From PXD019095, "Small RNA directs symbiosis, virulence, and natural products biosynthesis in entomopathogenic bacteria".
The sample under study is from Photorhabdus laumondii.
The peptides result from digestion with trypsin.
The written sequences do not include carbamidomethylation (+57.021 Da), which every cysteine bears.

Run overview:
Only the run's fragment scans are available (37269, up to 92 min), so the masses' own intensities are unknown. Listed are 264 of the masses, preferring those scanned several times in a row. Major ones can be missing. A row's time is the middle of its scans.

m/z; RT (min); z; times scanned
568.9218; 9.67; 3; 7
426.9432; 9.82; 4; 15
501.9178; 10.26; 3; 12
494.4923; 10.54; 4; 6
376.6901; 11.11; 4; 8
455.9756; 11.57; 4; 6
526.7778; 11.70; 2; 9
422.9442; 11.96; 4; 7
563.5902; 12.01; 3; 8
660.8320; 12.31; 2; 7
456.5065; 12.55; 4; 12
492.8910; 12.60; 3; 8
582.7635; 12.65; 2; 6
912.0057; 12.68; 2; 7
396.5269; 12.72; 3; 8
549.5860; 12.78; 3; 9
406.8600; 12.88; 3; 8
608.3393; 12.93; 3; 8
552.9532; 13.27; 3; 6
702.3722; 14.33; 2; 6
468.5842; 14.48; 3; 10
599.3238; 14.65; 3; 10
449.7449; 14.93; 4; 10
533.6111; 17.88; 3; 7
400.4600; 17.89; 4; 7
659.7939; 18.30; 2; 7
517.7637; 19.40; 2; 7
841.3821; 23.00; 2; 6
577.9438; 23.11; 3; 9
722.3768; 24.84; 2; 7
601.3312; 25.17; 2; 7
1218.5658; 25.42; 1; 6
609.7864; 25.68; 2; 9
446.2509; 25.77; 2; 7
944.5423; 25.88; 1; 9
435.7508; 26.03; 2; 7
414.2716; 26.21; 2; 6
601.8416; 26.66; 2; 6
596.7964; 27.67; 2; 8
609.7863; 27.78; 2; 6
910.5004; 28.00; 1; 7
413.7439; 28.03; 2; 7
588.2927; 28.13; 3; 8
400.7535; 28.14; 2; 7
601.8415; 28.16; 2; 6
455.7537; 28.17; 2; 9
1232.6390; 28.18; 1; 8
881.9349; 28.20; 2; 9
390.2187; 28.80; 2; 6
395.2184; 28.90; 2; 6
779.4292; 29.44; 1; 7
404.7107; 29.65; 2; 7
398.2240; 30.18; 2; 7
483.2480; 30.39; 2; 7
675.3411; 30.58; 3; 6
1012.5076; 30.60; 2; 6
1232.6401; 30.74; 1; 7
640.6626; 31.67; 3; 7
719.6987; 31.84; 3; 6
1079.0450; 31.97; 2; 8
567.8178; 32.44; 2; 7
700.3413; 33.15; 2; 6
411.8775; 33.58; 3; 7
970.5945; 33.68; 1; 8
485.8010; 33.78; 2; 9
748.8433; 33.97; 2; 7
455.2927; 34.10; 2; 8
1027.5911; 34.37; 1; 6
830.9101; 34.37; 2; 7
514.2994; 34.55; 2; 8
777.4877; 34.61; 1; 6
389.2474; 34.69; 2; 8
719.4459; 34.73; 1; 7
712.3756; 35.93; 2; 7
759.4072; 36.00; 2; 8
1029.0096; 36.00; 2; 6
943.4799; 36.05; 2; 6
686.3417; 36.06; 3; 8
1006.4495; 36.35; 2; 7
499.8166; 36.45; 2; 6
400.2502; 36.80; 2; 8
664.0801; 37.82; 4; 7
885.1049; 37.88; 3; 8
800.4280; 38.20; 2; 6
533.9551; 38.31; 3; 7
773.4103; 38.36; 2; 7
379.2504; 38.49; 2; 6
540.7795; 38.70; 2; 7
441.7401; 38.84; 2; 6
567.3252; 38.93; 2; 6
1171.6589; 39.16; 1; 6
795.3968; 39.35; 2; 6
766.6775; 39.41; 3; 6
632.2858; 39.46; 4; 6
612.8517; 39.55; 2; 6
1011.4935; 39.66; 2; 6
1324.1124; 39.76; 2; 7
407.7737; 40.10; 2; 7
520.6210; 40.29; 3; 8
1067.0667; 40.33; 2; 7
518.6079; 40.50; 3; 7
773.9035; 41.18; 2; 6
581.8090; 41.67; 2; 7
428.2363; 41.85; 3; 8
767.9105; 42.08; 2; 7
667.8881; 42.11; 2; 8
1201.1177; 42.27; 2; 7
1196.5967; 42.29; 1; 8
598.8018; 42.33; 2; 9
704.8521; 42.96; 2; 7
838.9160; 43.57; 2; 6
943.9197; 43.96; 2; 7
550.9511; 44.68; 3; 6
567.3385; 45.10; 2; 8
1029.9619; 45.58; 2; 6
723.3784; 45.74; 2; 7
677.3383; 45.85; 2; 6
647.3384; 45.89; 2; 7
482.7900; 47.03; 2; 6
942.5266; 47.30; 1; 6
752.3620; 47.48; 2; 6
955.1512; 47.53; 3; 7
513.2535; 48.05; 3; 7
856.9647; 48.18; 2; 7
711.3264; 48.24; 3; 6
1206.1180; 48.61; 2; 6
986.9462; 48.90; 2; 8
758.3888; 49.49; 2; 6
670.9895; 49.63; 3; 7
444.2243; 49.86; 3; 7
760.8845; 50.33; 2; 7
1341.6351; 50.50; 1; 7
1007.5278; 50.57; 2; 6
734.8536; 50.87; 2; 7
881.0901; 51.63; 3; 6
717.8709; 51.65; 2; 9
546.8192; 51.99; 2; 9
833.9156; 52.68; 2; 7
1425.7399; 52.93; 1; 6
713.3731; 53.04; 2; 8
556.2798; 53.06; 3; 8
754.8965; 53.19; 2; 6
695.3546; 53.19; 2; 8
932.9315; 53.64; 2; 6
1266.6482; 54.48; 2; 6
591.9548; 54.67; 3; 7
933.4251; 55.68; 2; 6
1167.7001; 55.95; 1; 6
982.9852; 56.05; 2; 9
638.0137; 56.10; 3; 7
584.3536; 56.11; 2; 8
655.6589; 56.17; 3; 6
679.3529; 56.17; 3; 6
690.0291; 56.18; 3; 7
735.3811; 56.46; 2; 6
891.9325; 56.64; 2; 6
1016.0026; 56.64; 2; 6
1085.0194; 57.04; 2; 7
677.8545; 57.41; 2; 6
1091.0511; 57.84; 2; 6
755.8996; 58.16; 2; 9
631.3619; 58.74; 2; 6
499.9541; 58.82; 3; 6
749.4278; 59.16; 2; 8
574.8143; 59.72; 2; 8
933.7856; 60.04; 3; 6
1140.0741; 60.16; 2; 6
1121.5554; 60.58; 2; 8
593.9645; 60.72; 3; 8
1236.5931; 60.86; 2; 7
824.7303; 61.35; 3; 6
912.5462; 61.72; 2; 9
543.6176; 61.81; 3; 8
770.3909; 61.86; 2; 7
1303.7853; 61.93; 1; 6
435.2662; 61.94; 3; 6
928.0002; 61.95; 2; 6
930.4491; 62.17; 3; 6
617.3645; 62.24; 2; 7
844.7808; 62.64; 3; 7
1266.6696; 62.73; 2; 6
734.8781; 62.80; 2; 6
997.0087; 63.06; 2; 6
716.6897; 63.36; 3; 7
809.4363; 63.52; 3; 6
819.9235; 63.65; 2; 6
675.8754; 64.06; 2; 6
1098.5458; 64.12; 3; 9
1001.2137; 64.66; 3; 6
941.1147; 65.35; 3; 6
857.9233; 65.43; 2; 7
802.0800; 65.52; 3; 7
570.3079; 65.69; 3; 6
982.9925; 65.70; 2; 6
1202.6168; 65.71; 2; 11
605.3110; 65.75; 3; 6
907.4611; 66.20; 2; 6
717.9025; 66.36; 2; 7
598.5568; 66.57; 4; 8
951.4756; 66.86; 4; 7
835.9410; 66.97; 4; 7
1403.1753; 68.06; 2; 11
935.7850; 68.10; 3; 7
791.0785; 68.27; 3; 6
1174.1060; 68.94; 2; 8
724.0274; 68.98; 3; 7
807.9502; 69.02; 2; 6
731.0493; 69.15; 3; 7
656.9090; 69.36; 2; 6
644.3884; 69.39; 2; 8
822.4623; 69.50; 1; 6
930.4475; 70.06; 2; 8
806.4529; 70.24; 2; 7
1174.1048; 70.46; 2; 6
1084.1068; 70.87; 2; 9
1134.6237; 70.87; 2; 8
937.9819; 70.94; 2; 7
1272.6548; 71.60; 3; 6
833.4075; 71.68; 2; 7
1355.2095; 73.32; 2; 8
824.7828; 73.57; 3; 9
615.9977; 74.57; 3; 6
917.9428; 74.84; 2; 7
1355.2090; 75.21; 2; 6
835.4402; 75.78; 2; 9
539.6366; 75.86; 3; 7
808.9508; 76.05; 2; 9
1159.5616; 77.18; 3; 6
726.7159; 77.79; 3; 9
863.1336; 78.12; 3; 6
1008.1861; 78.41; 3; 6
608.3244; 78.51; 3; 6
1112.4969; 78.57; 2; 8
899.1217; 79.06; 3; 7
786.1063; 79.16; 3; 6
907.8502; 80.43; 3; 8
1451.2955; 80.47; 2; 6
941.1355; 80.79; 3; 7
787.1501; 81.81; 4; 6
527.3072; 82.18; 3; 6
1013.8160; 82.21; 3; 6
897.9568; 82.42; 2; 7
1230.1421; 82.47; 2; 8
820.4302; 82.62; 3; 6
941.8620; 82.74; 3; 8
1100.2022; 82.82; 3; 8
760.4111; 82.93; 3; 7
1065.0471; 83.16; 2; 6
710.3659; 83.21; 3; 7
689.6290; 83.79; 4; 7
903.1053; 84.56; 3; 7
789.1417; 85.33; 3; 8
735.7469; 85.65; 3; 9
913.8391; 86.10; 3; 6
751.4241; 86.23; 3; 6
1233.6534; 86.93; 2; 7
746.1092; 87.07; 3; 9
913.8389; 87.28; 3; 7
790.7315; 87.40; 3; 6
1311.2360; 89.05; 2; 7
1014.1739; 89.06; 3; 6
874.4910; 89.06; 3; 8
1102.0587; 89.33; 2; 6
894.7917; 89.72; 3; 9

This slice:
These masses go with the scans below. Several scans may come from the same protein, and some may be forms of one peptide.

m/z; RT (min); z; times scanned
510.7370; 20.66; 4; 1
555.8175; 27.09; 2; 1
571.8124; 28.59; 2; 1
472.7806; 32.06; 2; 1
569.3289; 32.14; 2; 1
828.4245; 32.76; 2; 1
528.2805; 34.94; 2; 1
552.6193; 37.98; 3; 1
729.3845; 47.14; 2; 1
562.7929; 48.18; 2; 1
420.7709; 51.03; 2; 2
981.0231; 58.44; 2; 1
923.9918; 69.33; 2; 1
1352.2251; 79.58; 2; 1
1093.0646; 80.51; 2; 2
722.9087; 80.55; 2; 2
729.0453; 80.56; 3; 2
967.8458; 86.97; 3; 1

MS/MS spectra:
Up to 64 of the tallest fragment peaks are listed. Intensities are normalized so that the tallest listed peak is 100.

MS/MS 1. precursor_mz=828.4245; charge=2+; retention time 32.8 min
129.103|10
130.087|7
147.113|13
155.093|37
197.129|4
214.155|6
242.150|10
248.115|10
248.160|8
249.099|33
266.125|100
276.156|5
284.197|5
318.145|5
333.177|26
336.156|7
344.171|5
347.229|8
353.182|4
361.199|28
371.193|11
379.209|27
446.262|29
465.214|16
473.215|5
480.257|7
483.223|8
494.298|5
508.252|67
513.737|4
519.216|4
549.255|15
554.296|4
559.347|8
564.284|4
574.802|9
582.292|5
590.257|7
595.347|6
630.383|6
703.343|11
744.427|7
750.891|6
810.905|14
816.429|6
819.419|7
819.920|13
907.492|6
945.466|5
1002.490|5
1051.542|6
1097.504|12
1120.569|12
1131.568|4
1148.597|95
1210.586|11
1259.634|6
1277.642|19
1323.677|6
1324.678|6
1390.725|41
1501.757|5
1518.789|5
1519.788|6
Interpretation: HQLEPGSYNAILGEK (confidence 99%)
Source protein: Lipoprotein-releasing ABC transporter permease subunit LolC (lolC, A0A6L9JI09)
What each peak is:
  147.113 y(1)+
  276.156 y(2)+
  333.177 y(3)+
  446.262 y(4)+
  559.347 y(5)+
  630.383 y(6)+
  744.427 y(7)+
  907.492 y(8)+
  1051.542 y(10)+
  1148.597 y(11)+
  574.802 y(11)++
  1277.642 y(12)+
  1390.725 y(13)+
  1518.789 y(14)+
  266.125 b(2)+
  379.209 b(3)+
  508.252 b(4)+
  513.737 b(9)++
  1097.504 b(10)+
  549.255 b(10)++
  1210.586 b(11)+
  1323.677 b(12)+
  129.103 y(1)-H2O+
  130.087 y(1)-NH3+
  1131.568 y(11)-NH3+
  1259.634 y(12)-H2O+
  1501.757 y(14)-NH3+
  750.891 y(14)-H2O++
  248.115 b(2)-H2O+
  249.099 b(2)-NH3+
  361.199 b(3)-H2O+
  480.257 a(4)+
  819.419 prec-H2O++
  214.155 internal QL-CO
  242.150 internal QL
  284.197 internal ILG
  353.182 internal QLE-H2O
  371.193 internal QLE
  519.216 internal PGSYN
  590.257 internal PGSYNA
  819.920 prec-H2O++ 13C
  1324.678 b(12)+ 13C
  1519.788 y(14)+ 13C

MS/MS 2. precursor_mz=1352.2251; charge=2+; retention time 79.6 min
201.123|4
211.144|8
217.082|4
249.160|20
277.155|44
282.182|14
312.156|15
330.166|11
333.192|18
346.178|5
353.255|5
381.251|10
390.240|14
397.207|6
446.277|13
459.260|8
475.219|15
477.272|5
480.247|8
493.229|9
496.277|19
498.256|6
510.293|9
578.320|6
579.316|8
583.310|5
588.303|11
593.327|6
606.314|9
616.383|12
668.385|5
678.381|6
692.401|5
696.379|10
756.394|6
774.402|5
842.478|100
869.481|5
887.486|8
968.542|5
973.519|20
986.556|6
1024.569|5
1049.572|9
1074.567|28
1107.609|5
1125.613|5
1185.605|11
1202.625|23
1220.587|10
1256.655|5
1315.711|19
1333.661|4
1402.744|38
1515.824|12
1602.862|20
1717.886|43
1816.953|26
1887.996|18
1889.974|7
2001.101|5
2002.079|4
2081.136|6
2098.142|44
Interpretation: LYLSEPLAVDSLSLQTMPEGLLWK (confidence 99%)
Source protein: Lipoprotein-releasing ABC transporter permease subunit LolC (lolC, A0A6L9JI09)
What each peak is:
  333.192 y(2)+
  446.277 y(3)+
  616.383 y(5)+
  842.478 y(7)+
  973.519 y(8)+
  1074.567 y(9)+
  1202.625 y(10)+
  1315.711 y(11)+
  1402.744 y(12)+
  1515.824 y(13)+
  1602.862 y(14)+
  1717.886 y(15)+
  1816.953 y(16)+
  1887.996 y(17)+
  2098.142 y(19)+
  1049.572 y(19)++
  277.155 b(2)+
  390.240 b(3)+
  477.272 b(4)+
  606.314 b(5)+
  887.486 b(8)+
  986.556 b(9)+
  1185.605 y(10)-NH3+
  459.260 b(4)-H2O+
  588.303 b(5)-H2O+
  869.481 b(8)-H2O+
  968.542 b(9)-H2O+
  249.160 a(2)+
  578.320 a(5)+
  201.123 internal LS
  211.144 internal PL
  217.082 internal SE
  282.182 internal PLA
  312.156 internal LSE-H2O
  330.166 internal LSE
  381.251 internal PLAV
  397.207 internal PEGL
  493.229 internal YLSE
  496.277 internal PLAVD
  510.293 internal PEGLL
  583.310 internal PLAVDS
  696.379 internal PEGLLW

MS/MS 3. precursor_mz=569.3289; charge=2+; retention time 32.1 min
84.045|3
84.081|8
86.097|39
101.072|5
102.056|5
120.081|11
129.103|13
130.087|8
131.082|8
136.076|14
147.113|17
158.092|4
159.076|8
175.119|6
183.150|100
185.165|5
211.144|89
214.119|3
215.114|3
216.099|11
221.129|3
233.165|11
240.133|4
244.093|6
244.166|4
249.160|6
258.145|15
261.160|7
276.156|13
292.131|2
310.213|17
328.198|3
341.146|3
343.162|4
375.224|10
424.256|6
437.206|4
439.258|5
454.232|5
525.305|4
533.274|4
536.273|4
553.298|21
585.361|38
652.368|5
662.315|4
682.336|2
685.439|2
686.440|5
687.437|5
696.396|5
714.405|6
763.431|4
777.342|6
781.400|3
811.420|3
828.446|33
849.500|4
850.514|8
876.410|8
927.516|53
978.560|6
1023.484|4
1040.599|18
Interpretation: PLVNEPLVEK (confidence 99%)
Source protein: UTP--glucose-1-phosphate uridylyltransferase (galU, A0A6L9JS30)
What each peak is:
  147.113 y(1)+
  276.156 y(2)+
  375.224 y(3)+
  585.361 y(5)+
  714.405 y(6)+
  828.446 y(7)+
  927.516 y(8)+
  1040.599 y(9)+
  211.144 b(2)+
  310.213 b(3)+
  424.256 b(4)+
  553.298 b(5)+
  763.431 b(7)+
  129.103 y(1)-H2O+
  130.087 y(1)-NH3+
  258.145 y(2)-H2O+
  696.396 y(6)-H2O+
  811.420 y(7)-NH3+
  536.273 b(5)-NH3+
  183.150 a(2)+
  525.305 a(5)+
  214.119 internal VN
  216.099 internal NE-CO
  244.093 internal NE
  341.146 internal NEP
  343.162 internal VNE
  439.258 internal EPLV
  454.232 internal NEPL
  84.045 immonium E-H2O
  84.081 immonium K-NH3
  86.097 immonium L/I
  102.056 immonium E
Probable second peptide in the scan: IFVDEGPTMK/2 at m/z 568.79, with b(2)+ 261.160, y(5)+ 533.274, y(6)+ 662.315, y(7)+ 777.342, y(8)+ 876.410, y(9)+ 1023.484

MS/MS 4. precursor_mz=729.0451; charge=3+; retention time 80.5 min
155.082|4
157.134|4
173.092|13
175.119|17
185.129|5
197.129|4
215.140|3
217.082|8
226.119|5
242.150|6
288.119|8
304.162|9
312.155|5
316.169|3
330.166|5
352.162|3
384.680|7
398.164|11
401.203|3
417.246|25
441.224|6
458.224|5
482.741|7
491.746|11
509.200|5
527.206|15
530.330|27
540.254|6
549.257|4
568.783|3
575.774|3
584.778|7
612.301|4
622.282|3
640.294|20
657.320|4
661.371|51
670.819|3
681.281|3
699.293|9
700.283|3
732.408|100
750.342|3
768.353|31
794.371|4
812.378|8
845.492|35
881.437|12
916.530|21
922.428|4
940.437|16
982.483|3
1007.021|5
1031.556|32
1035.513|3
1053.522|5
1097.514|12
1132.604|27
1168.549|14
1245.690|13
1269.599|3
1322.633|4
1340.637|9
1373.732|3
Interpretation: TAPGAGDEIQLTDAIAMLIER (confidence 99%)
Source protein: UTP--glucose-1-phosphate uridylyltransferase (galU, A0A6L9JS30)
What each peak is:
  175.119 y(1)+
  304.162 y(2)+
  417.246 y(3)+
  530.330 y(4)+
  661.371 y(5)+
  732.408 y(6)+
  845.492 y(7)+
  916.530 y(8)+
  1031.556 y(9)+
  1132.604 y(10)+
  1245.690 y(11)+
  1007.021 y(19)++
  173.092 b(2)+
  699.293 b(8)+
  812.378 b(9)+
  940.437 b(10)+
  1053.522 b(11)+
  1269.599 b(13)+
  1340.637 b(14)+
  155.082 b(2)-H2O+
  681.281 b(8)-H2O+
  794.371 b(9)-H2O+
  922.428 b(10)-H2O+
  1035.513 b(11)-H2O+
  1322.633 b(14)-H2O+
  242.150 a(3)+
  157.134 internal AI-CO
  185.129 internal AI
  197.129 internal LT-H2O
  215.140 internal LT
  217.082 internal TD
  226.119 internal APG
  288.119 internal TDA
  312.155 internal LTD-H2O
  316.169 internal IAM
  330.166 internal LTD
  398.164 internal PGAGD
  401.203 internal LTDA
  458.224 internal QLTD
  527.206 internal PGAGDE

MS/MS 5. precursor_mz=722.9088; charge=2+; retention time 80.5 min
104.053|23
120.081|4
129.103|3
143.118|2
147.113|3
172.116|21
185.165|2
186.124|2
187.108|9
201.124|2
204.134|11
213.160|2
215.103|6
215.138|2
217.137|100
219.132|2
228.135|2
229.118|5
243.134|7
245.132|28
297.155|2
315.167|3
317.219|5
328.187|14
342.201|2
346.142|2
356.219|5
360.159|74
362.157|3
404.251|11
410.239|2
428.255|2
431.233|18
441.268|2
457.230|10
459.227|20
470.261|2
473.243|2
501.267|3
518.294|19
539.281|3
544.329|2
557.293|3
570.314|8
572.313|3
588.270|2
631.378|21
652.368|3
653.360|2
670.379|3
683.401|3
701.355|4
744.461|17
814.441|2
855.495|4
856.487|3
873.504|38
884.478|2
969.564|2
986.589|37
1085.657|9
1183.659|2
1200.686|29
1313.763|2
Interpretation: MIDVIEIINSLGK (confidence 99%)
Source protein: Pyocin immunity protein (GPY51_13245, A0A6L9JK85)
What each peak is:
  147.113 y(1)+
  204.134 y(2)+
  317.219 y(3)+
  404.251 y(4)+
  518.294 y(5)+
  631.378 y(6)+
  744.461 y(7)+
  873.504 y(8)+
  986.589 y(9)+
  1085.657 y(10)+
  1200.686 y(11)+
  1313.763 y(12)+
  245.132 b(2)+
  360.159 b(3)+
  459.227 b(4)+
  572.313 b(5)+
  701.355 b(6)+
  814.441 b(7)+
  129.103 y(1)-H2O+
  186.124 y(2)-H2O+
  187.108 y(2)-NH3+
  501.267 y(5)-NH3+
  855.495 y(8)-H2O+
  428.255 y(8)-H2O++
  969.564 y(9)-NH3+
  1183.659 y(11)-NH3+
  217.137 a(2)+
  431.233 a(4)+
  185.165 internal VI-CO
  201.124 internal SL
  213.160 internal VI
  215.103 internal DV
  215.138 internal IE-CO
  228.135 internal IN
  229.118 internal ID
  243.134 internal IE
  297.155 internal INS-H2O
  315.167 internal INS
  328.187 internal IDV
  342.201 internal VIE
  356.219 internal IEI
  441.268 internal IDVI
  457.230 internal DVIE
  470.261 internal EIIN
  104.053 immonium M
  856.487 y(8)-H2O+ 13C

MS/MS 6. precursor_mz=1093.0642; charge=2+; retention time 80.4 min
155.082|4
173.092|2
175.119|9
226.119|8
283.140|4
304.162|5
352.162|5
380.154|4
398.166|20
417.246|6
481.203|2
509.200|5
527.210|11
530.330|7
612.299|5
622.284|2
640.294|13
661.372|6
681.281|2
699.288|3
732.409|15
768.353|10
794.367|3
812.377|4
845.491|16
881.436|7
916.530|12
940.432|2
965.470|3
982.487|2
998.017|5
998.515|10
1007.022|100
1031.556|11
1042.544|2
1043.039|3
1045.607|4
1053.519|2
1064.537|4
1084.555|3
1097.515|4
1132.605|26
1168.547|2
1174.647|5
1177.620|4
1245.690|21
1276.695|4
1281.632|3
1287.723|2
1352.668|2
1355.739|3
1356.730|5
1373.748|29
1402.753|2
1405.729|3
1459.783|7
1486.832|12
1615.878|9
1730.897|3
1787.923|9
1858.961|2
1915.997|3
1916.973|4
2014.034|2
Same neutral mass as scan 4, in a different charge state and at about the same time. Shared peaks include that scan's y(5)+, y(6)+, y(7)+, y(8)+, y(9)+, y(10)+, y(11)+ and y(19)++.
Interpretation: TAPGAGDEIQLTDAIAMLIER (confidence 99%)
Source protein: UTP--glucose-1-phosphate uridylyltransferase (galU, A0A6L9JS30)
What each peak is:
  175.119 y(1)+
  304.162 y(2)+
  417.246 y(3)+
  530.330 y(4)+
  661.372 y(5)+
  732.409 y(6)+
  845.491 y(7)+
  916.530 y(8)+
  1031.556 y(9)+
  1132.605 y(10)+
  1245.690 y(11)+
  1373.748 y(12)+
  1486.832 y(13)+
  1615.878 y(14)+
  1730.897 y(15)+
  1787.923 y(16)+
  1858.961 y(17)+
  1915.997 y(18)+
  1007.022 y(19)++
  1042.544 y(20)++
  173.092 b(2)+
  699.288 b(8)+
  812.377 b(9)+
  940.432 b(10)+
  1053.519 b(11)+
  1355.739 y(12)-H2O+
  1356.730 y(12)-NH3+
  998.017 y(19)-H2O++
  998.515 y(19)-NH3++
  155.082 b(2)-H2O+
  681.281 b(8)-H2O+
  794.367 b(9)-H2O+
  1084.555 prec-NH3++
  226.119 internal APG
  283.140 internal PGAG
  398.166 internal PGAGD
  527.210 internal PGAGDE
  1043.039 y(20)++ 13C
  1916.973 y(18)+ 13C
Probable second peptide in the scan: IISGGEGHDVVLVEVGGTVGDIESLPFLEAIR/3 at m/z 1093.25, with b(10)+ 965.470, y(9)+ 1045.607, b(11)+ 1064.537, y(10)+ 1174.647, b(12)+ 1177.620, b(13)+ 1276.695, y(11)+ 1287.723, y(12)+ 1402.753, b(14)+ 1405.729, y(13)+ 1459.783

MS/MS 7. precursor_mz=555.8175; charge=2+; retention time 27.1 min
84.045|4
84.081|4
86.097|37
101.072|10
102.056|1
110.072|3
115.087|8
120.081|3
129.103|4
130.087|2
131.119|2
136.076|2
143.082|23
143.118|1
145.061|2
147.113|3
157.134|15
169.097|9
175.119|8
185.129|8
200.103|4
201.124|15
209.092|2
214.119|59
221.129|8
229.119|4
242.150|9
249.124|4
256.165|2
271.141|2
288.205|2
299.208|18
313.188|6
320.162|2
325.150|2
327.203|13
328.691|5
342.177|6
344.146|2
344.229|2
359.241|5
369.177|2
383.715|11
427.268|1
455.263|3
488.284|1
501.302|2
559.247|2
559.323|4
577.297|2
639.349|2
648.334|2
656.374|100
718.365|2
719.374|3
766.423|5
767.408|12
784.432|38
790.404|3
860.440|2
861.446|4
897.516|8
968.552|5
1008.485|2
Interpretation: AAAIQPAEALR (confidence 99%)
Source protein: Lipoprotein-releasing ABC transporter permease subunit LolC (lolC, A0A6L9JI09)
What each peak is:
  175.119 y(1)+
  288.205 y(2)+
  359.241 y(3)+
  488.284 y(4)+
  559.323 y(5)+
  656.374 y(6)+
  328.691 y(6)++
  784.432 y(7)+
  897.516 y(8)+
  968.552 y(9)+
  143.082 b(2)+
  214.119 b(3)+
  327.203 b(4)+
  455.263 b(5)+
  639.349 y(6)-NH3+
  766.423 y(7)-H2O+
  767.408 y(7)-NH3+
  383.715 y(7)-H2O++
  115.087 a(2)+
  299.208 a(4)+
  427.268 a(5)+
  157.134 internal AI-CO
  169.097 internal PA
  185.129 internal AI
  242.150 internal IQ
  256.165 internal AAI
  313.188 internal AIQ
  369.177 internal PAEA
  84.045 immonium E-H2O
  86.097 immonium L/I
  101.072 immonium Q
  102.056 immonium E

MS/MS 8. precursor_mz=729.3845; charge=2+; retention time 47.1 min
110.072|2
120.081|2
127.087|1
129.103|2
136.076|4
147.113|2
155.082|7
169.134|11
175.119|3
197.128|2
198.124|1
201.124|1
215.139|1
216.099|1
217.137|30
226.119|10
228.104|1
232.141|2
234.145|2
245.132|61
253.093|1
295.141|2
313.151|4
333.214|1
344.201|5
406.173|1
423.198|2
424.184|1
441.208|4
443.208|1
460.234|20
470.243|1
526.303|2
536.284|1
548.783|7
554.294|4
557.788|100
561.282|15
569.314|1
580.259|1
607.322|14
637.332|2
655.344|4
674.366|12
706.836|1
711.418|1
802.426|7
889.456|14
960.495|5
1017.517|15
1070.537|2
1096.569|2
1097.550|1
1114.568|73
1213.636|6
Interpretation: LMVPGASQLTPMGR (confidence 99%)
Source protein: Lipoprotein-releasing ABC transporter permease subunit LolC (lolC, A0A6L9JI09)
What each peak is:
  175.119 y(1)+
  232.141 y(2)+
  460.234 y(4)+
  561.282 y(5)+
  674.366 y(6)+
  802.426 y(7)+
  889.456 y(8)+
  960.495 y(9)+
  1017.517 y(10)+
  1114.568 y(11)+
  557.788 y(11)++
  1213.636 y(12)+
  607.322 y(12)++
  245.132 b(2)+
  344.201 b(3)+
  569.314 b(6)+
  443.208 y(4)-NH3+
  1097.550 y(11)-NH3+
  548.783 y(11)-H2O++
  217.137 a(2)+
  127.087 internal PG-CO
  155.082 internal PG
  169.134 internal VP-CO
  197.128 internal VP
  215.139 internal LT
  216.099 internal SQ
  226.119 internal PGA
  313.151 internal PGAS
  441.208 internal PGASQ
  554.294 internal PGASQL

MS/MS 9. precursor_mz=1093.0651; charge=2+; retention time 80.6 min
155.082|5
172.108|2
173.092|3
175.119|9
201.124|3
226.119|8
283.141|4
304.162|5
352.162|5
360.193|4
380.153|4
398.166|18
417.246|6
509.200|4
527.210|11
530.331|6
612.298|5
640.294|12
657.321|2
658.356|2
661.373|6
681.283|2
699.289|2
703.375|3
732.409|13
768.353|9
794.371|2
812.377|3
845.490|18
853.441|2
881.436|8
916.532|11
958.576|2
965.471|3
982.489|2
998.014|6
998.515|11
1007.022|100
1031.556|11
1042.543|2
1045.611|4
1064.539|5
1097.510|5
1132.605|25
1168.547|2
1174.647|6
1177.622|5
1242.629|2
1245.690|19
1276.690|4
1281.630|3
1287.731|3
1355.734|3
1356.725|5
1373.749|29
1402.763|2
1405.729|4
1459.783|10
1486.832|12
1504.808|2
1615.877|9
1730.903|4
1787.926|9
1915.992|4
Same precursor as scan 6 and at about the same time. The peaks in common include that scan's y(12)+, y(13)+, y(14)+, y(15)+, y(16)+, y(18)+, y(19)++ and y(20)++.
Interpretation: TAPGAGDEIQLTDAIAMLIER (confidence 99%)
Source protein: UTP--glucose-1-phosphate uridylyltransferase (galU, A0A6L9JS30)
What each peak is:
  175.119 y(1)+
  304.162 y(2)+
  417.246 y(3)+
  530.331 y(4)+
  661.373 y(5)+
  732.409 y(6)+
  845.490 y(7)+
  916.532 y(8)+
  1031.556 y(9)+
  1132.605 y(10)+
  1245.690 y(11)+
  1373.749 y(12)+
  1486.832 y(13)+
  1615.877 y(14)+
  1730.903 y(15)+
  1787.926 y(16)+
  1915.992 y(18)+
  1007.022 y(19)++
  1042.543 y(20)++
  173.092 b(2)+
  699.289 b(8)+
  812.377 b(9)+
  1355.734 y(12)-H2O+
  1356.725 y(12)-NH3+
  998.014 y(19)-H2O++
  998.515 y(19)-NH3++
  155.082 b(2)-H2O+
  681.283 b(8)-H2O+
  794.371 b(9)-H2O+
  226.119 internal APG
  283.141 internal PGAG
  398.166 internal PGAGD
  527.210 internal PGAGDE
Probable second peptide in the scan: IISGGEGHDVVLVEVGGTVGDIESLPFLEAIR/3 at m/z 1093.25, with y(8)+ 958.576, b(10)+ 965.471, y(9)+ 1045.611, b(11)+ 1064.539, y(10)+ 1174.647, b(12)+ 1177.622, b(13)+ 1276.690, y(11)+ 1287.731, y(12)+ 1402.763, b(14)+ 1405.729, y(13)+ 1459.783, b(15)+ 1504.808

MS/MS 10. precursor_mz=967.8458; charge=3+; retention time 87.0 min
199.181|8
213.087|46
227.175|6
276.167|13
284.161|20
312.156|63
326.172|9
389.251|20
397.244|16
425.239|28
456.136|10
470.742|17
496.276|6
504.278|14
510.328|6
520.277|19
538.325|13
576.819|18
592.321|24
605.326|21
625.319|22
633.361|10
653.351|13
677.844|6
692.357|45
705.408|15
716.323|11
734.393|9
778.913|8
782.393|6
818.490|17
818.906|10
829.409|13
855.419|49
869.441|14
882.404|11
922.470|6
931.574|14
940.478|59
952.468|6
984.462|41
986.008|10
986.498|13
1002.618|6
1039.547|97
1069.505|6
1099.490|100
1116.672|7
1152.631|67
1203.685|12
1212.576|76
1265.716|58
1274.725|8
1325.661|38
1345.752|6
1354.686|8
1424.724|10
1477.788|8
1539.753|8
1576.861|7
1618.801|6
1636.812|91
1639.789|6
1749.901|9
Interpretation: PLIGDEPFAVILPDVILDEYSTDLTR (confidence 99%)
Source protein: UTP--glucose-1-phosphate uridylyltransferase (galU, A0A6L9JS30)
What each peak is:
  276.167 y(2)+
  389.251 y(3)+
  504.278 y(4)+
  605.326 y(5)+
  692.357 y(6)+
  855.419 y(7)+
  984.462 y(8)+
  1099.490 y(9)+
  1212.576 y(10)+
  1325.661 y(11)+
  1424.724 y(12)+
  1539.753 y(13)+
  1636.812 y(14)+
  818.906 y(14)++
  1749.901 y(15)+
  496.276 b(5)+
  625.319 b(6)+
  869.441 b(8)+
  940.478 b(9)+
  1039.547 b(10)+
  1152.631 b(11)+
  1265.716 b(12)+
  1477.788 b(14)+
  1576.861 b(15)+
  1618.801 y(14)-H2O+
  922.470 b(9)-H2O+
  199.181 internal LI-CO
  213.087 internal PD
  227.175 internal LI
  312.156 internal PDV
  326.172 internal LPD
  425.239 internal LPDV
  538.325 internal PDVIL
  653.351 internal PDVILD

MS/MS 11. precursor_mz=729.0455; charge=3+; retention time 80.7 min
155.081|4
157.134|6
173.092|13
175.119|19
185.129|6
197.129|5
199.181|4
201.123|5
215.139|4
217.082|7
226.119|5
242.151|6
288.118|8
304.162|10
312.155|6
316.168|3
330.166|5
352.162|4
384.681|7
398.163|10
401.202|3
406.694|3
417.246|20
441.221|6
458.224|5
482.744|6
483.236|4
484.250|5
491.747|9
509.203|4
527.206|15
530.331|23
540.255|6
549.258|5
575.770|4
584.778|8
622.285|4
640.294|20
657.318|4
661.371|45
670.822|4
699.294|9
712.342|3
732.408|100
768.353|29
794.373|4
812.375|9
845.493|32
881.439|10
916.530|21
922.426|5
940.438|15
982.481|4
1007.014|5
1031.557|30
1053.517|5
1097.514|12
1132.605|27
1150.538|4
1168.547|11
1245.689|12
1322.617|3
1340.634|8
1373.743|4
Same neutral mass as scan 6, in a different charge state and at about the same time. Recurring here: that scan's y(6)+, y(7)+, y(8)+, y(9)+, y(10)+, y(11)+, y(12)+ and y(19)++.
Interpretation: TAPGAGDEIQLTDAIAMLIER (confidence 99%)
Source protein: UTP--glucose-1-phosphate uridylyltransferase (galU, A0A6L9JS30)
What each peak is:
  175.119 y(1)+
  304.162 y(2)+
  417.246 y(3)+
  530.331 y(4)+
  661.371 y(5)+
  732.408 y(6)+
  845.493 y(7)+
  916.530 y(8)+
  1031.557 y(9)+
  1132.605 y(10)+
  1245.689 y(11)+
  1373.743 y(12)+
  1007.014 y(19)++
  173.092 b(2)+
  699.294 b(8)+
  812.375 b(9)+
  940.438 b(10)+
  1053.517 b(11)+
  1340.634 b(14)+
  155.081 b(2)-H2O+
  794.373 b(9)-H2O+
  922.426 b(10)-H2O+
  1322.617 b(14)-H2O+
  242.151 a(3)+
  157.134 internal AI-CO
  185.129 internal AI
  197.129 internal LT-H2O
  215.139 internal LT
  217.082 internal TD
  226.119 internal APG
  288.118 internal TDA
  312.155 internal LTD-H2O
  316.168 internal IAM
  330.166 internal LTD
  398.163 internal PGAGD
  401.202 internal LTDA
  458.224 internal QLTD
  527.206 internal PGAGDE

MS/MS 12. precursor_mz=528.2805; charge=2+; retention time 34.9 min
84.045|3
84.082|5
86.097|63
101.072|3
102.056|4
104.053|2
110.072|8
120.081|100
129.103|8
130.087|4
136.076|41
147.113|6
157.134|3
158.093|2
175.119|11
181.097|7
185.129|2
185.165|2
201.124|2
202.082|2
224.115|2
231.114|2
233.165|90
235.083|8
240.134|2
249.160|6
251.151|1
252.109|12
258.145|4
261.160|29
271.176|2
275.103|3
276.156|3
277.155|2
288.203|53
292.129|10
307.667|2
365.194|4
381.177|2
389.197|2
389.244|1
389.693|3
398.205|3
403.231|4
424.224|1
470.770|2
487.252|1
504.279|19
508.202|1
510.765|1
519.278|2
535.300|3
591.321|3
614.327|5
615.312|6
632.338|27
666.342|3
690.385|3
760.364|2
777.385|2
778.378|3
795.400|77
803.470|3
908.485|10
Interpretation: FLYQTDLR (confidence 99%)
Source protein: Pyocin immunity protein (GPY51_13245, A0A6L9JK85)
What each peak is:
  175.119 y(1)+
  288.203 y(2)+
  403.231 y(3)+
  504.279 y(4)+
  632.338 y(5)+
  795.400 y(6)+
  398.205 y(6)++
  908.485 y(7)+
  261.160 b(2)+
  424.224 b(3)+
  158.093 y(1)-NH3+
  271.176 y(2)-NH3+
  487.252 y(4)-NH3+
  614.327 y(5)-H2O+
  615.312 y(5)-NH3+
  307.667 y(5)-H2O++
  777.385 y(6)-H2O+
  778.378 y(6)-NH3+
  389.197 y(6)-H2O++
  389.693 y(6)-NH3++
  233.165 a(2)+
  519.278 prec-H2O++
  249.160 internal LY-CO
  277.155 internal LY
  292.129 internal YQ
  508.202 internal YQTD
  84.045 immonium Q-NH3
  86.097 immonium L/I
  101.072 immonium Q
  120.081 immonium F
  136.076 immonium Y

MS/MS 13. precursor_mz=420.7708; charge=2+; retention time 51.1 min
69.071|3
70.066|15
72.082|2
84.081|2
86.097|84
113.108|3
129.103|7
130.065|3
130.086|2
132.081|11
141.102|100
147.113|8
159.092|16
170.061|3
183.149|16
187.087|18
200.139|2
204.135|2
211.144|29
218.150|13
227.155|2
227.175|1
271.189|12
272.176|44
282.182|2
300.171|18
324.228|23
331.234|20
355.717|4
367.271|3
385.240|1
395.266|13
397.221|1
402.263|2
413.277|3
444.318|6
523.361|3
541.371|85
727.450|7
Interpretation: IWPLLAK (confidence 99%)
Source protein: UTP--glucose-1-phosphate uridylyltransferase (galU, A0A6L9JS30)
What each peak is:
  147.113 y(1)+
  218.150 y(2)+
  331.234 y(3)+
  444.318 y(4)+
  541.371 y(5)+
  271.189 y(5)++
  727.450 y(6)+
  300.171 b(2)+
  397.221 b(3)+
  129.103 y(1)-H2O+
  130.086 y(1)-NH3+
  200.139 y(2)-H2O+
  355.717 y(6)-NH3++
  272.176 a(2)+
  183.149 internal PL-CO
  211.144 internal PL
  227.175 internal LL
  324.228 internal PLL
  395.266 internal PLLA
  70.066 immonium P
  84.081 immonium K-NH3
  86.097 immonium L/I
  159.092 immonium W

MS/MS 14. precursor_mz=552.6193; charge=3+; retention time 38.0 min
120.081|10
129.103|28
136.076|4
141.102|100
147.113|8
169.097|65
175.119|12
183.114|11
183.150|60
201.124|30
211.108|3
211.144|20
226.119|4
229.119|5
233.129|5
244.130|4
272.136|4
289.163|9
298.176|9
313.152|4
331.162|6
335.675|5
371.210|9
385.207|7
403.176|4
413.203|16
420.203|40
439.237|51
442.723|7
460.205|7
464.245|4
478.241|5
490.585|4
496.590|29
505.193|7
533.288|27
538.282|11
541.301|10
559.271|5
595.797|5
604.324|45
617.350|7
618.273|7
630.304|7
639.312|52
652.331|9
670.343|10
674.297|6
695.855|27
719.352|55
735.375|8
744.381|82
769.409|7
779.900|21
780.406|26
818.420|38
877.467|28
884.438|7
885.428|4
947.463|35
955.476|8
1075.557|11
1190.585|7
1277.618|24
Interpretation: PAPISDKEVDAIMNR (confidence 90%)
What each peak is:
  175.119 y(1)+
  289.163 y(2)+
  420.203 y(3)+
  533.288 y(4)+
  604.324 y(5)+
  719.352 y(6)+
  818.420 y(7)+
  947.463 y(8)+
  1075.557 y(9)+
  538.282 y(9)++
  1190.585 y(10)+
  595.797 y(10)++
  1277.618 y(11)+
  639.312 y(11)++
  695.855 y(12)++
  464.245 y(12)+++
  744.381 y(13)++
  496.590 y(13)+++
  779.900 y(14)++
  169.097 b(2)+
  272.136 y(2)-NH3+
  403.176 y(3)-NH3+
  630.304 y(11)-H2O++
  735.375 y(13)-H2O++
  141.102 a(2)+
  183.114 internal IS-H2O
  183.150 internal PI-CO
  201.124 internal IS
  211.108 internal EV-H2O
  211.144 internal PI
  229.119 internal EV
  244.130 internal DK
  298.176 internal PIS
  313.152 internal SDK-H2O
  331.162 internal SDK
  413.203 internal PISD
  460.205 internal SDKE
  541.301 internal PISDK
  670.343 internal PISDKE
  780.406 y(14)++ 13C

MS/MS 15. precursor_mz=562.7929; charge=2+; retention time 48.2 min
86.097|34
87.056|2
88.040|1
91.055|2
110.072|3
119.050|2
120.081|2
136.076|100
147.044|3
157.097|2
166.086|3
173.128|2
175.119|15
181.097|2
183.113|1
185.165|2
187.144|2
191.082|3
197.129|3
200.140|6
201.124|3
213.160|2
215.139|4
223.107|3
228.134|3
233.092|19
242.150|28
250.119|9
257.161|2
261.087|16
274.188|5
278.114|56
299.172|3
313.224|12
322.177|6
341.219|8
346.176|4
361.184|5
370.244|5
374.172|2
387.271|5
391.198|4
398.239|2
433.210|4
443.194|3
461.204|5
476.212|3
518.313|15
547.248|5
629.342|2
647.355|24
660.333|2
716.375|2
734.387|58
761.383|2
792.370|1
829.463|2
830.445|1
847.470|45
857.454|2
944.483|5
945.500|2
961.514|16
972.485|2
Interpretation: YNLSEMLVR (confidence 99%)
Source protein: UTP--glucose-1-phosphate uridylyltransferase (galU, A0A6L9JS30)
What each peak is:
  175.119 y(1)+
  274.188 y(2)+
  387.271 y(3)+
  518.313 y(4)+
  647.355 y(5)+
  734.387 y(6)+
  847.470 y(7)+
  961.514 y(8)+
  278.114 b(2)+
  391.198 b(3)+
  257.161 y(2)-NH3+
  370.244 y(3)-NH3+
  629.342 y(5)-H2O+
  716.375 y(6)-H2O+
  829.463 y(7)-H2O+
  830.445 y(7)-NH3+
  944.483 y(8)-NH3+
  261.087 b(2)-NH3+
  374.172 b(3)-NH3+
  461.204 b(4)-NH3+
  250.119 a(2)+
  173.128 internal LS-CO
  183.113 internal LS-H2O
  185.165 internal LV-CO
  200.140 internal NL-CO
  201.124 internal LS
  213.160 internal LV
  228.134 internal NL
  86.097 immonium L/I
  87.056 immonium N
  136.076 immonium Y
Probable second peptide in the scan: EILDHMAITLADGER/3 at m/z 561.95, with y(3)+ 361.184, y(4)+ 476.212, y(5)+ 547.248, y(6)+ 660.333, y(7)+ 761.383, y(9)+ 945.500

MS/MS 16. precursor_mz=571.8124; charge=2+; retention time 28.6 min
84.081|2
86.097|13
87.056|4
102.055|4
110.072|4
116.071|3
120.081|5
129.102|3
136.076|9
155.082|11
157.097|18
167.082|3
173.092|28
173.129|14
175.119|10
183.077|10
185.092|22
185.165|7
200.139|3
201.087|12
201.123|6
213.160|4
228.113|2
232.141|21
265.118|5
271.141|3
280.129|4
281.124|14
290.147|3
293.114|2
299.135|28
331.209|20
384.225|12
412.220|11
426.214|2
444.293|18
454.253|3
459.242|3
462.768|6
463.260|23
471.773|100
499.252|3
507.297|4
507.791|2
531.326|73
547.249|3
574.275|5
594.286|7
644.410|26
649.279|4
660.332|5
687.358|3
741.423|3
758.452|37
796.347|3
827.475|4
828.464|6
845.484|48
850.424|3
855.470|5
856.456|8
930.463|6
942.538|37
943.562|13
Interpretation: EAPSNLSIVGR (confidence 99%)
Source protein: UTP--glucose-1-phosphate uridylyltransferase (galU, A0A6L9JS30)
What each peak is:
  175.119 y(1)+
  232.141 y(2)+
  331.209 y(3)+
  444.293 y(4)+
  531.326 y(5)+
  644.410 y(6)+
  758.452 y(7)+
  845.484 y(8)+
  942.538 y(9)+
  471.773 y(9)++
  507.297 y(10)++
  201.087 b(2)+
  741.423 y(7)-NH3+
  827.475 y(8)-H2O+
  828.464 y(8)-NH3+
  462.768 y(9)-H2O++
  463.260 y(9)-NH3++
  183.077 b(2)-H2O+
  280.129 b(3)-H2O+
  594.286 b(6)-H2O+
  102.055 a(1)+
  173.092 a(2)+
  129.102 internal VG-CO
  157.097 internal VG
  167.082 internal PS-H2O
  173.129 internal LS-CO
  185.092 internal PS
  185.165 internal IV-CO
  201.123 internal LS
  213.160 internal IV
  281.124 internal PSN-H2O
  299.135 internal PSN
  412.220 internal PSNL
  499.252 internal PSNLS
  86.097 immonium L/I
  87.056 immonium N
  507.791 y(10)++ 13C

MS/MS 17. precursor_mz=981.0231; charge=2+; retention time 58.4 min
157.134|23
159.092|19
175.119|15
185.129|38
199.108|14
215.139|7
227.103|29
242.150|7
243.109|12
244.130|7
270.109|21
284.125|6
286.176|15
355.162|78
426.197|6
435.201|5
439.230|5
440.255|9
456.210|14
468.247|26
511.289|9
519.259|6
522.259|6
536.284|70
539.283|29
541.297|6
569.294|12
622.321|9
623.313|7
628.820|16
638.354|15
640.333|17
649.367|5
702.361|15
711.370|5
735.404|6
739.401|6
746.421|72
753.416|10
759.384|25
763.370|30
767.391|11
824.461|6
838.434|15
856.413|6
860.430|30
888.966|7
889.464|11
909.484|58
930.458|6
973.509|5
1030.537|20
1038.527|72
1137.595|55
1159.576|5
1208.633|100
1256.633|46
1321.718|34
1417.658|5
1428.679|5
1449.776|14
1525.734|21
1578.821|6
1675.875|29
Interpretation: AITPEQIAVEYPIPTYR (confidence 99%)
Source protein: Phage tail protein (GPY51_18090, A0A6L9JSR5)
What each peak is:
  175.119 y(1)+
  439.230 y(3)+
  536.284 y(4)+
  649.367 y(5)+
  746.421 y(6)+
  909.484 y(7)+
  1038.527 y(8)+
  1137.595 y(9)+
  1208.633 y(10)+
  1321.718 y(11)+
  1449.776 y(12)+
  1578.821 y(13)+
  1675.875 y(14)+
  838.434 y(14)++
  888.966 y(15)++
  185.129 b(2)+
  286.176 b(3)+
  640.333 b(6)+
  753.416 b(7)+
  519.259 y(4)-NH3+
  622.321 b(6)-H2O+
  735.404 b(7)-H2O+
  157.134 a(2)+
  199.108 internal TP
  215.139 internal IT
  227.103 internal PE
  242.150 internal QI
  355.162 internal PEQ
  456.210 internal TPEQ
  468.247 internal PEQI
  539.283 internal PEQIA
  638.354 internal PEQIAV
  889.464 y(15)++ 13C
Probable second peptide in the scan: GGQLTTTTEVENWPGDPEGLTGPGLMER/3 at m/z 981.47, with b(3)+ 243.109, y(3)+ 435.201, y(6)+ 702.361, y(7)+ 759.384, y(8)+ 860.430, y(9)+ 973.509, y(10)+ 1030.537, y(11)+ 1159.576, y(12)+ 1256.633, b(13)+ 1417.658, y(14)+ 1428.679, y(15)+ 1525.734

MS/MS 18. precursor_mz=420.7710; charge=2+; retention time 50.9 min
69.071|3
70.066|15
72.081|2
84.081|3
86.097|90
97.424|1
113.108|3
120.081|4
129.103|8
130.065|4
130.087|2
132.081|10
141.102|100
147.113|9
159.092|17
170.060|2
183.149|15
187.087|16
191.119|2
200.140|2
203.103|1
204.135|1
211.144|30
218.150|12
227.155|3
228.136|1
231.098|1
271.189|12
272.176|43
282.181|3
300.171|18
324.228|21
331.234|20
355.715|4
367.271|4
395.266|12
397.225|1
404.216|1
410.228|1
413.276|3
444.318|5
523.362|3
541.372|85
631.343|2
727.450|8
The same precursor as scan 13 and at about the same time. Shared peaks include that scan's b(3)+, y(1)+, y(2)+, y(3)+, y(4)+, y(5)+, y(5)++ and y(6)+.
Interpretation: IWPLLAK (confidence 99%)
Source protein: UTP--glucose-1-phosphate uridylyltransferase (galU, A0A6L9JS30)
What each peak is:
  147.113 y(1)+
  218.150 y(2)+
  331.234 y(3)+
  444.318 y(4)+
  541.372 y(5)+
  271.189 y(5)++
  727.450 y(6)+
  300.171 b(2)+
  397.225 b(3)+
  129.103 y(1)-H2O+
  130.087 y(1)-NH3+
  200.140 y(2)-H2O+
  355.715 y(6)-NH3++
  272.176 a(2)+
  183.149 internal PL-CO
  211.144 internal PL
  324.228 internal PLL
  395.266 internal PLLA
  70.066 immonium P
  84.081 immonium K-NH3
  86.097 immonium L/I
  159.092 immonium W

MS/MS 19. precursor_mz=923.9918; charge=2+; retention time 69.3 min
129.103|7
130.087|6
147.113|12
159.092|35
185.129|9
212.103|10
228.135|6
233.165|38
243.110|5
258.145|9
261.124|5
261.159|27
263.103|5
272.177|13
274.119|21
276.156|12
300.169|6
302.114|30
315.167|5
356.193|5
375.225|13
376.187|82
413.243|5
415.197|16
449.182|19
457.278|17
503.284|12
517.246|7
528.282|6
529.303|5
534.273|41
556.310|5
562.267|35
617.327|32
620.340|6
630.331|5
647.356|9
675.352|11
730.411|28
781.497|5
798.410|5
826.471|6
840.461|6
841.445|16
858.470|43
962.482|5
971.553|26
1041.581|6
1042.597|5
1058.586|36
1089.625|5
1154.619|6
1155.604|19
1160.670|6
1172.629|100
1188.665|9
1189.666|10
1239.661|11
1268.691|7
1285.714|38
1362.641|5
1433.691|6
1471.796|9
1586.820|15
Interpretation: LFDWINSIQLNQVEK (confidence 95%)
Source protein: Phage tail protein (GPY51_18090, A0A6L9JSR5)
What each peak is:
  147.113 y(1)+
  276.156 y(2)+
  375.225 y(3)+
  503.284 y(4)+
  617.327 y(5)+
  730.411 y(6)+
  858.470 y(7)+
  971.553 y(8)+
  1058.586 y(9)+
  1172.629 y(10)+
  1285.714 y(11)+
  1471.796 y(12)+
  1586.820 y(13)+
  261.159 b(2)+
  376.187 b(3)+
  562.267 b(4)+
  675.352 b(5)+
  129.103 y(1)-H2O+
  130.087 y(1)-NH3+
  258.145 y(2)-H2O+
  840.461 y(7)-H2O+
  841.445 y(7)-NH3+
  1154.619 y(10)-H2O+
  1155.604 y(10)-NH3+
  1268.691 y(11)-NH3+
  233.165 a(2)+
  534.273 a(4)+
  647.356 a(5)+
  228.135 internal IN
  243.110 internal NQ
  263.103 internal FD
  272.177 internal WI-CO
  274.119 internal DW-CO
  300.169 internal WI
  302.114 internal DW
  315.167 internal INS
  356.193 internal QLN
  415.197 internal DWI
  449.182 internal FDW
  159.092 immonium W

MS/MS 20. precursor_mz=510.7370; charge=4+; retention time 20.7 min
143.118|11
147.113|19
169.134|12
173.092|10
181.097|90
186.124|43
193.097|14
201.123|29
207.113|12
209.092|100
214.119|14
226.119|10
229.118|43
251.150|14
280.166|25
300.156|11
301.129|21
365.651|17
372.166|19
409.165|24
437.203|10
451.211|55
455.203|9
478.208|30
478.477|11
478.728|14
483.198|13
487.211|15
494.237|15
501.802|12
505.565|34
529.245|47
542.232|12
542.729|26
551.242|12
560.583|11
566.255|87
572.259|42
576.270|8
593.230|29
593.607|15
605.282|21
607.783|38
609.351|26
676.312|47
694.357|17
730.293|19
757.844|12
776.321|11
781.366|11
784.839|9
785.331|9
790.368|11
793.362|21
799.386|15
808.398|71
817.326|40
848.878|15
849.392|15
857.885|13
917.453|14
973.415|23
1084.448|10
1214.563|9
Interpretation: EPVEAYHLQGVSHDCGNK (confidence 99%)
Source protein: UTP--glucose-1-phosphate uridylyltransferase (galU, A0A6L9JS30)
What each peak is:
  147.113 y(1)+
  478.208 y(4)+
  593.230 y(5)+
  730.293 y(6)+
  365.651 y(6)++
  817.326 y(7)+
  409.165 y(7)++
  973.415 y(9)+
  487.211 y(9)++
  551.242 y(10)++
  1214.563 y(11)+
  607.783 y(11)++
  676.312 y(12)++
  451.211 y(12)+++
  757.844 y(13)++
  505.565 y(13)+++
  793.362 y(14)++
  529.245 y(14)+++
  857.885 y(15)++
  572.259 y(15)+++
  605.282 y(16)+++
  478.477 y(17)++++
  1084.448 y(10)-NH3+
  542.232 y(10)-H2O++
  542.729 y(10)-NH3++
  848.878 y(15)-H2O++
  209.092 b(2)-H2O+
  437.203 b(4)-H2O+
  201.123 internal VE-CO
  229.118 internal VE
  251.150 internal HL
  300.156 internal VEA
  301.129 internal YH
  372.166 internal AYH
  478.728 y(17)++++ 13C
  849.392 y(15)-H2O++ 13C

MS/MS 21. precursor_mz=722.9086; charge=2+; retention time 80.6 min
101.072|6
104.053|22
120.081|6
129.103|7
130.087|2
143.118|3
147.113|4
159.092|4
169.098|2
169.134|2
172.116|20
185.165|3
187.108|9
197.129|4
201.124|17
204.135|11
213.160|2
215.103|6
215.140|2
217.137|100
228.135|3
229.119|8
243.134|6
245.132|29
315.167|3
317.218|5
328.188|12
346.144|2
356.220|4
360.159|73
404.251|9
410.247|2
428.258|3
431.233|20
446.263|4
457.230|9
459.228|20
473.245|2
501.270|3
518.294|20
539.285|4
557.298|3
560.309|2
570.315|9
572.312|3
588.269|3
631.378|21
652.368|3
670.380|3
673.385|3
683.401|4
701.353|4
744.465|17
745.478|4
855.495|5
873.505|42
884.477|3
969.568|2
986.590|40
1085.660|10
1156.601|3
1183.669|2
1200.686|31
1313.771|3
The same precursor as scan 5 and at about the same time. Shared peaks include that scan's y(5)+, y(6)+, y(7)+, y(8)+, y(9)+, y(10)+, y(11)+ and y(12)+.
Interpretation: MIDVIEIINSLGK (confidence 99%)
Source protein: Pyocin immunity protein (GPY51_13245, A0A6L9JK85)
What each peak is:
  147.113 y(1)+
  204.135 y(2)+
  317.218 y(3)+
  404.251 y(4)+
  518.294 y(5)+
  631.378 y(6)+
  744.465 y(7)+
  873.505 y(8)+
  986.590 y(9)+
  1085.660 y(10)+
  1200.686 y(11)+
  1313.771 y(12)+
  245.132 b(2)+
  360.159 b(3)+
  459.228 b(4)+
  572.312 b(5)+
  701.353 b(6)+
  129.103 y(1)-H2O+
  130.087 y(1)-NH3+
  187.108 y(2)-NH3+
  501.270 y(5)-NH3+
  855.495 y(8)-H2O+
  969.568 y(9)-NH3+
  1183.669 y(11)-NH3+
  217.137 a(2)+
  431.233 a(4)+
  185.165 internal VI-CO
  201.124 internal SL
  213.160 internal VI
  215.103 internal DV
  215.140 internal IE-CO
  228.135 internal IN
  229.119 internal ID
  243.134 internal IE
  315.167 internal INS
  328.188 internal IDV
  356.220 internal IEI
  428.258 internal IINS
  457.230 internal DVIE
  104.053 immonium M
  745.478 y(7)+ 13C

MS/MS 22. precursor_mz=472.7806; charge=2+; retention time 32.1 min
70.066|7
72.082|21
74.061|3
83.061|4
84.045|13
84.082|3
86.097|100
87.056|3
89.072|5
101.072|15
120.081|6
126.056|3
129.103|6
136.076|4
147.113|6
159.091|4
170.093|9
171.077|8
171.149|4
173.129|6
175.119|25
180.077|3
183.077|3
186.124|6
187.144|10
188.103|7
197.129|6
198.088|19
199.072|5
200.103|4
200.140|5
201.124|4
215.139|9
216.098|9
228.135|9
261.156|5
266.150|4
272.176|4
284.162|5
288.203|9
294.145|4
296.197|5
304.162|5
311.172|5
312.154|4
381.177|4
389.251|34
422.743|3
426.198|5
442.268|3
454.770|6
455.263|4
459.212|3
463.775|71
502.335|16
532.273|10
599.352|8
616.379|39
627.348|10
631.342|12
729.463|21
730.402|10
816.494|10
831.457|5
Interpretation: QSINITLR (confidence 99%)
Source protein: Phage tail protein (GPY51_18090, A0A6L9JSR5)
What each peak is:
  175.119 y(1)+
  288.203 y(2)+
  389.251 y(3)+
  502.335 y(4)+
  616.379 y(5)+
  729.463 y(6)+
  816.494 y(7)+
  216.098 b(2)+
  599.352 y(5)-NH3+
  198.088 b(2)-H2O+
  199.072 b(2)-NH3+
  311.172 b(3)-H2O+
  312.154 b(3)-NH3+
  426.198 b(4)-NH3+
  101.072 a(1)+
  188.103 a(2)+
  463.775 prec-H2O++
  173.129 internal SI-CO
  187.144 internal IT-CO
  197.129 internal IT-H2O
  200.140 internal IN-CO
  201.124 internal SI
  215.139 internal IT
  228.135 internal IN
  442.268 internal INIT
  74.061 immonium T
  84.045 immonium Q-NH3
  86.097 immonium L/I
  87.056 immonium N

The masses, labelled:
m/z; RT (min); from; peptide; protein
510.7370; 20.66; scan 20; EPVEAYHLQGVSHDCGNK; galU
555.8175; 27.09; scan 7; AAAIQPAEALR; lolC
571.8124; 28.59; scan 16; EAPSNLSIVGR; galU
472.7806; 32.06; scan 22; QSINITLR; Phage tail protein (A0A6L9JSR5)
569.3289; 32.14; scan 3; PLVNEPLVEK; galU
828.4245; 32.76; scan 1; HQLEPGSYNAILGEK; lolC
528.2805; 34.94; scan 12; FLYQTDLR; Pyocin immunity protein (A0A6L9JK85)
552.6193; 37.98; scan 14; PAPISDKEVDAIMNR; -
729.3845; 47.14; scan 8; LMVPGASQLTPMGR; lolC
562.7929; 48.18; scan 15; YNLSEMLVR; galU
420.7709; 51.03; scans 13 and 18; IWPLLAK; galU
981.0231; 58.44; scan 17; AITPEQIAVEYPIPTYR; Phage tail protein (A0A6L9JSR5)
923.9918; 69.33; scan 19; LFDWINSIQLNQVEK; Phage tail protein (A0A6L9JSR5)
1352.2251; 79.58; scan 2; LYLSEPLAVDSLSLQTMPEGLLWK; lolC
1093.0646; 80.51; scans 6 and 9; TAPGAGDEIQLTDAIAMLIER; galU
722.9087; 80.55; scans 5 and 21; MIDVIEIINSLGK; Pyocin immunity protein (A0A6L9JK85)
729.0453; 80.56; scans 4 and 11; TAPGAGDEIQLTDAIAMLIER; galU
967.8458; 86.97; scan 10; PLIGDEPFAVILPDVILDEYSTDLTR; galU

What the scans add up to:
- Scans 1, 2, 7 and 8: 4 peptides of Lipoprotein-releasing ABC transporter permease subunit LolC (lolC, A0A6L9JI09). These scans cover residues 136-150, 165-178, 225-248 and 388-398 of its 400 residues.
- Scans 3, 4, 6, 9, 10, 11, 13, 15, 16, 18 and 20: 7 peptides of UTP--glucose-1-phosphate uridylyltransferase (galU, A0A6L9JS30). These scans cover residues 2-11, 149-183, 234-244 and 251-296 of its 330 residues.
- Scans 5, 12 and 21: 2 peptides of Pyocin immunity protein (GPY51_13245, A0A6L9JK85). These scans cover residues 1-13 and 135-142 of its 155 residues.
- Scans 17, 19 and 22: 3 peptides of Phage tail protein (GPY51_18090, A0A6L9JSR5). These scans cover residues 2-18, 60-67 and 77-91 of its 149 residues.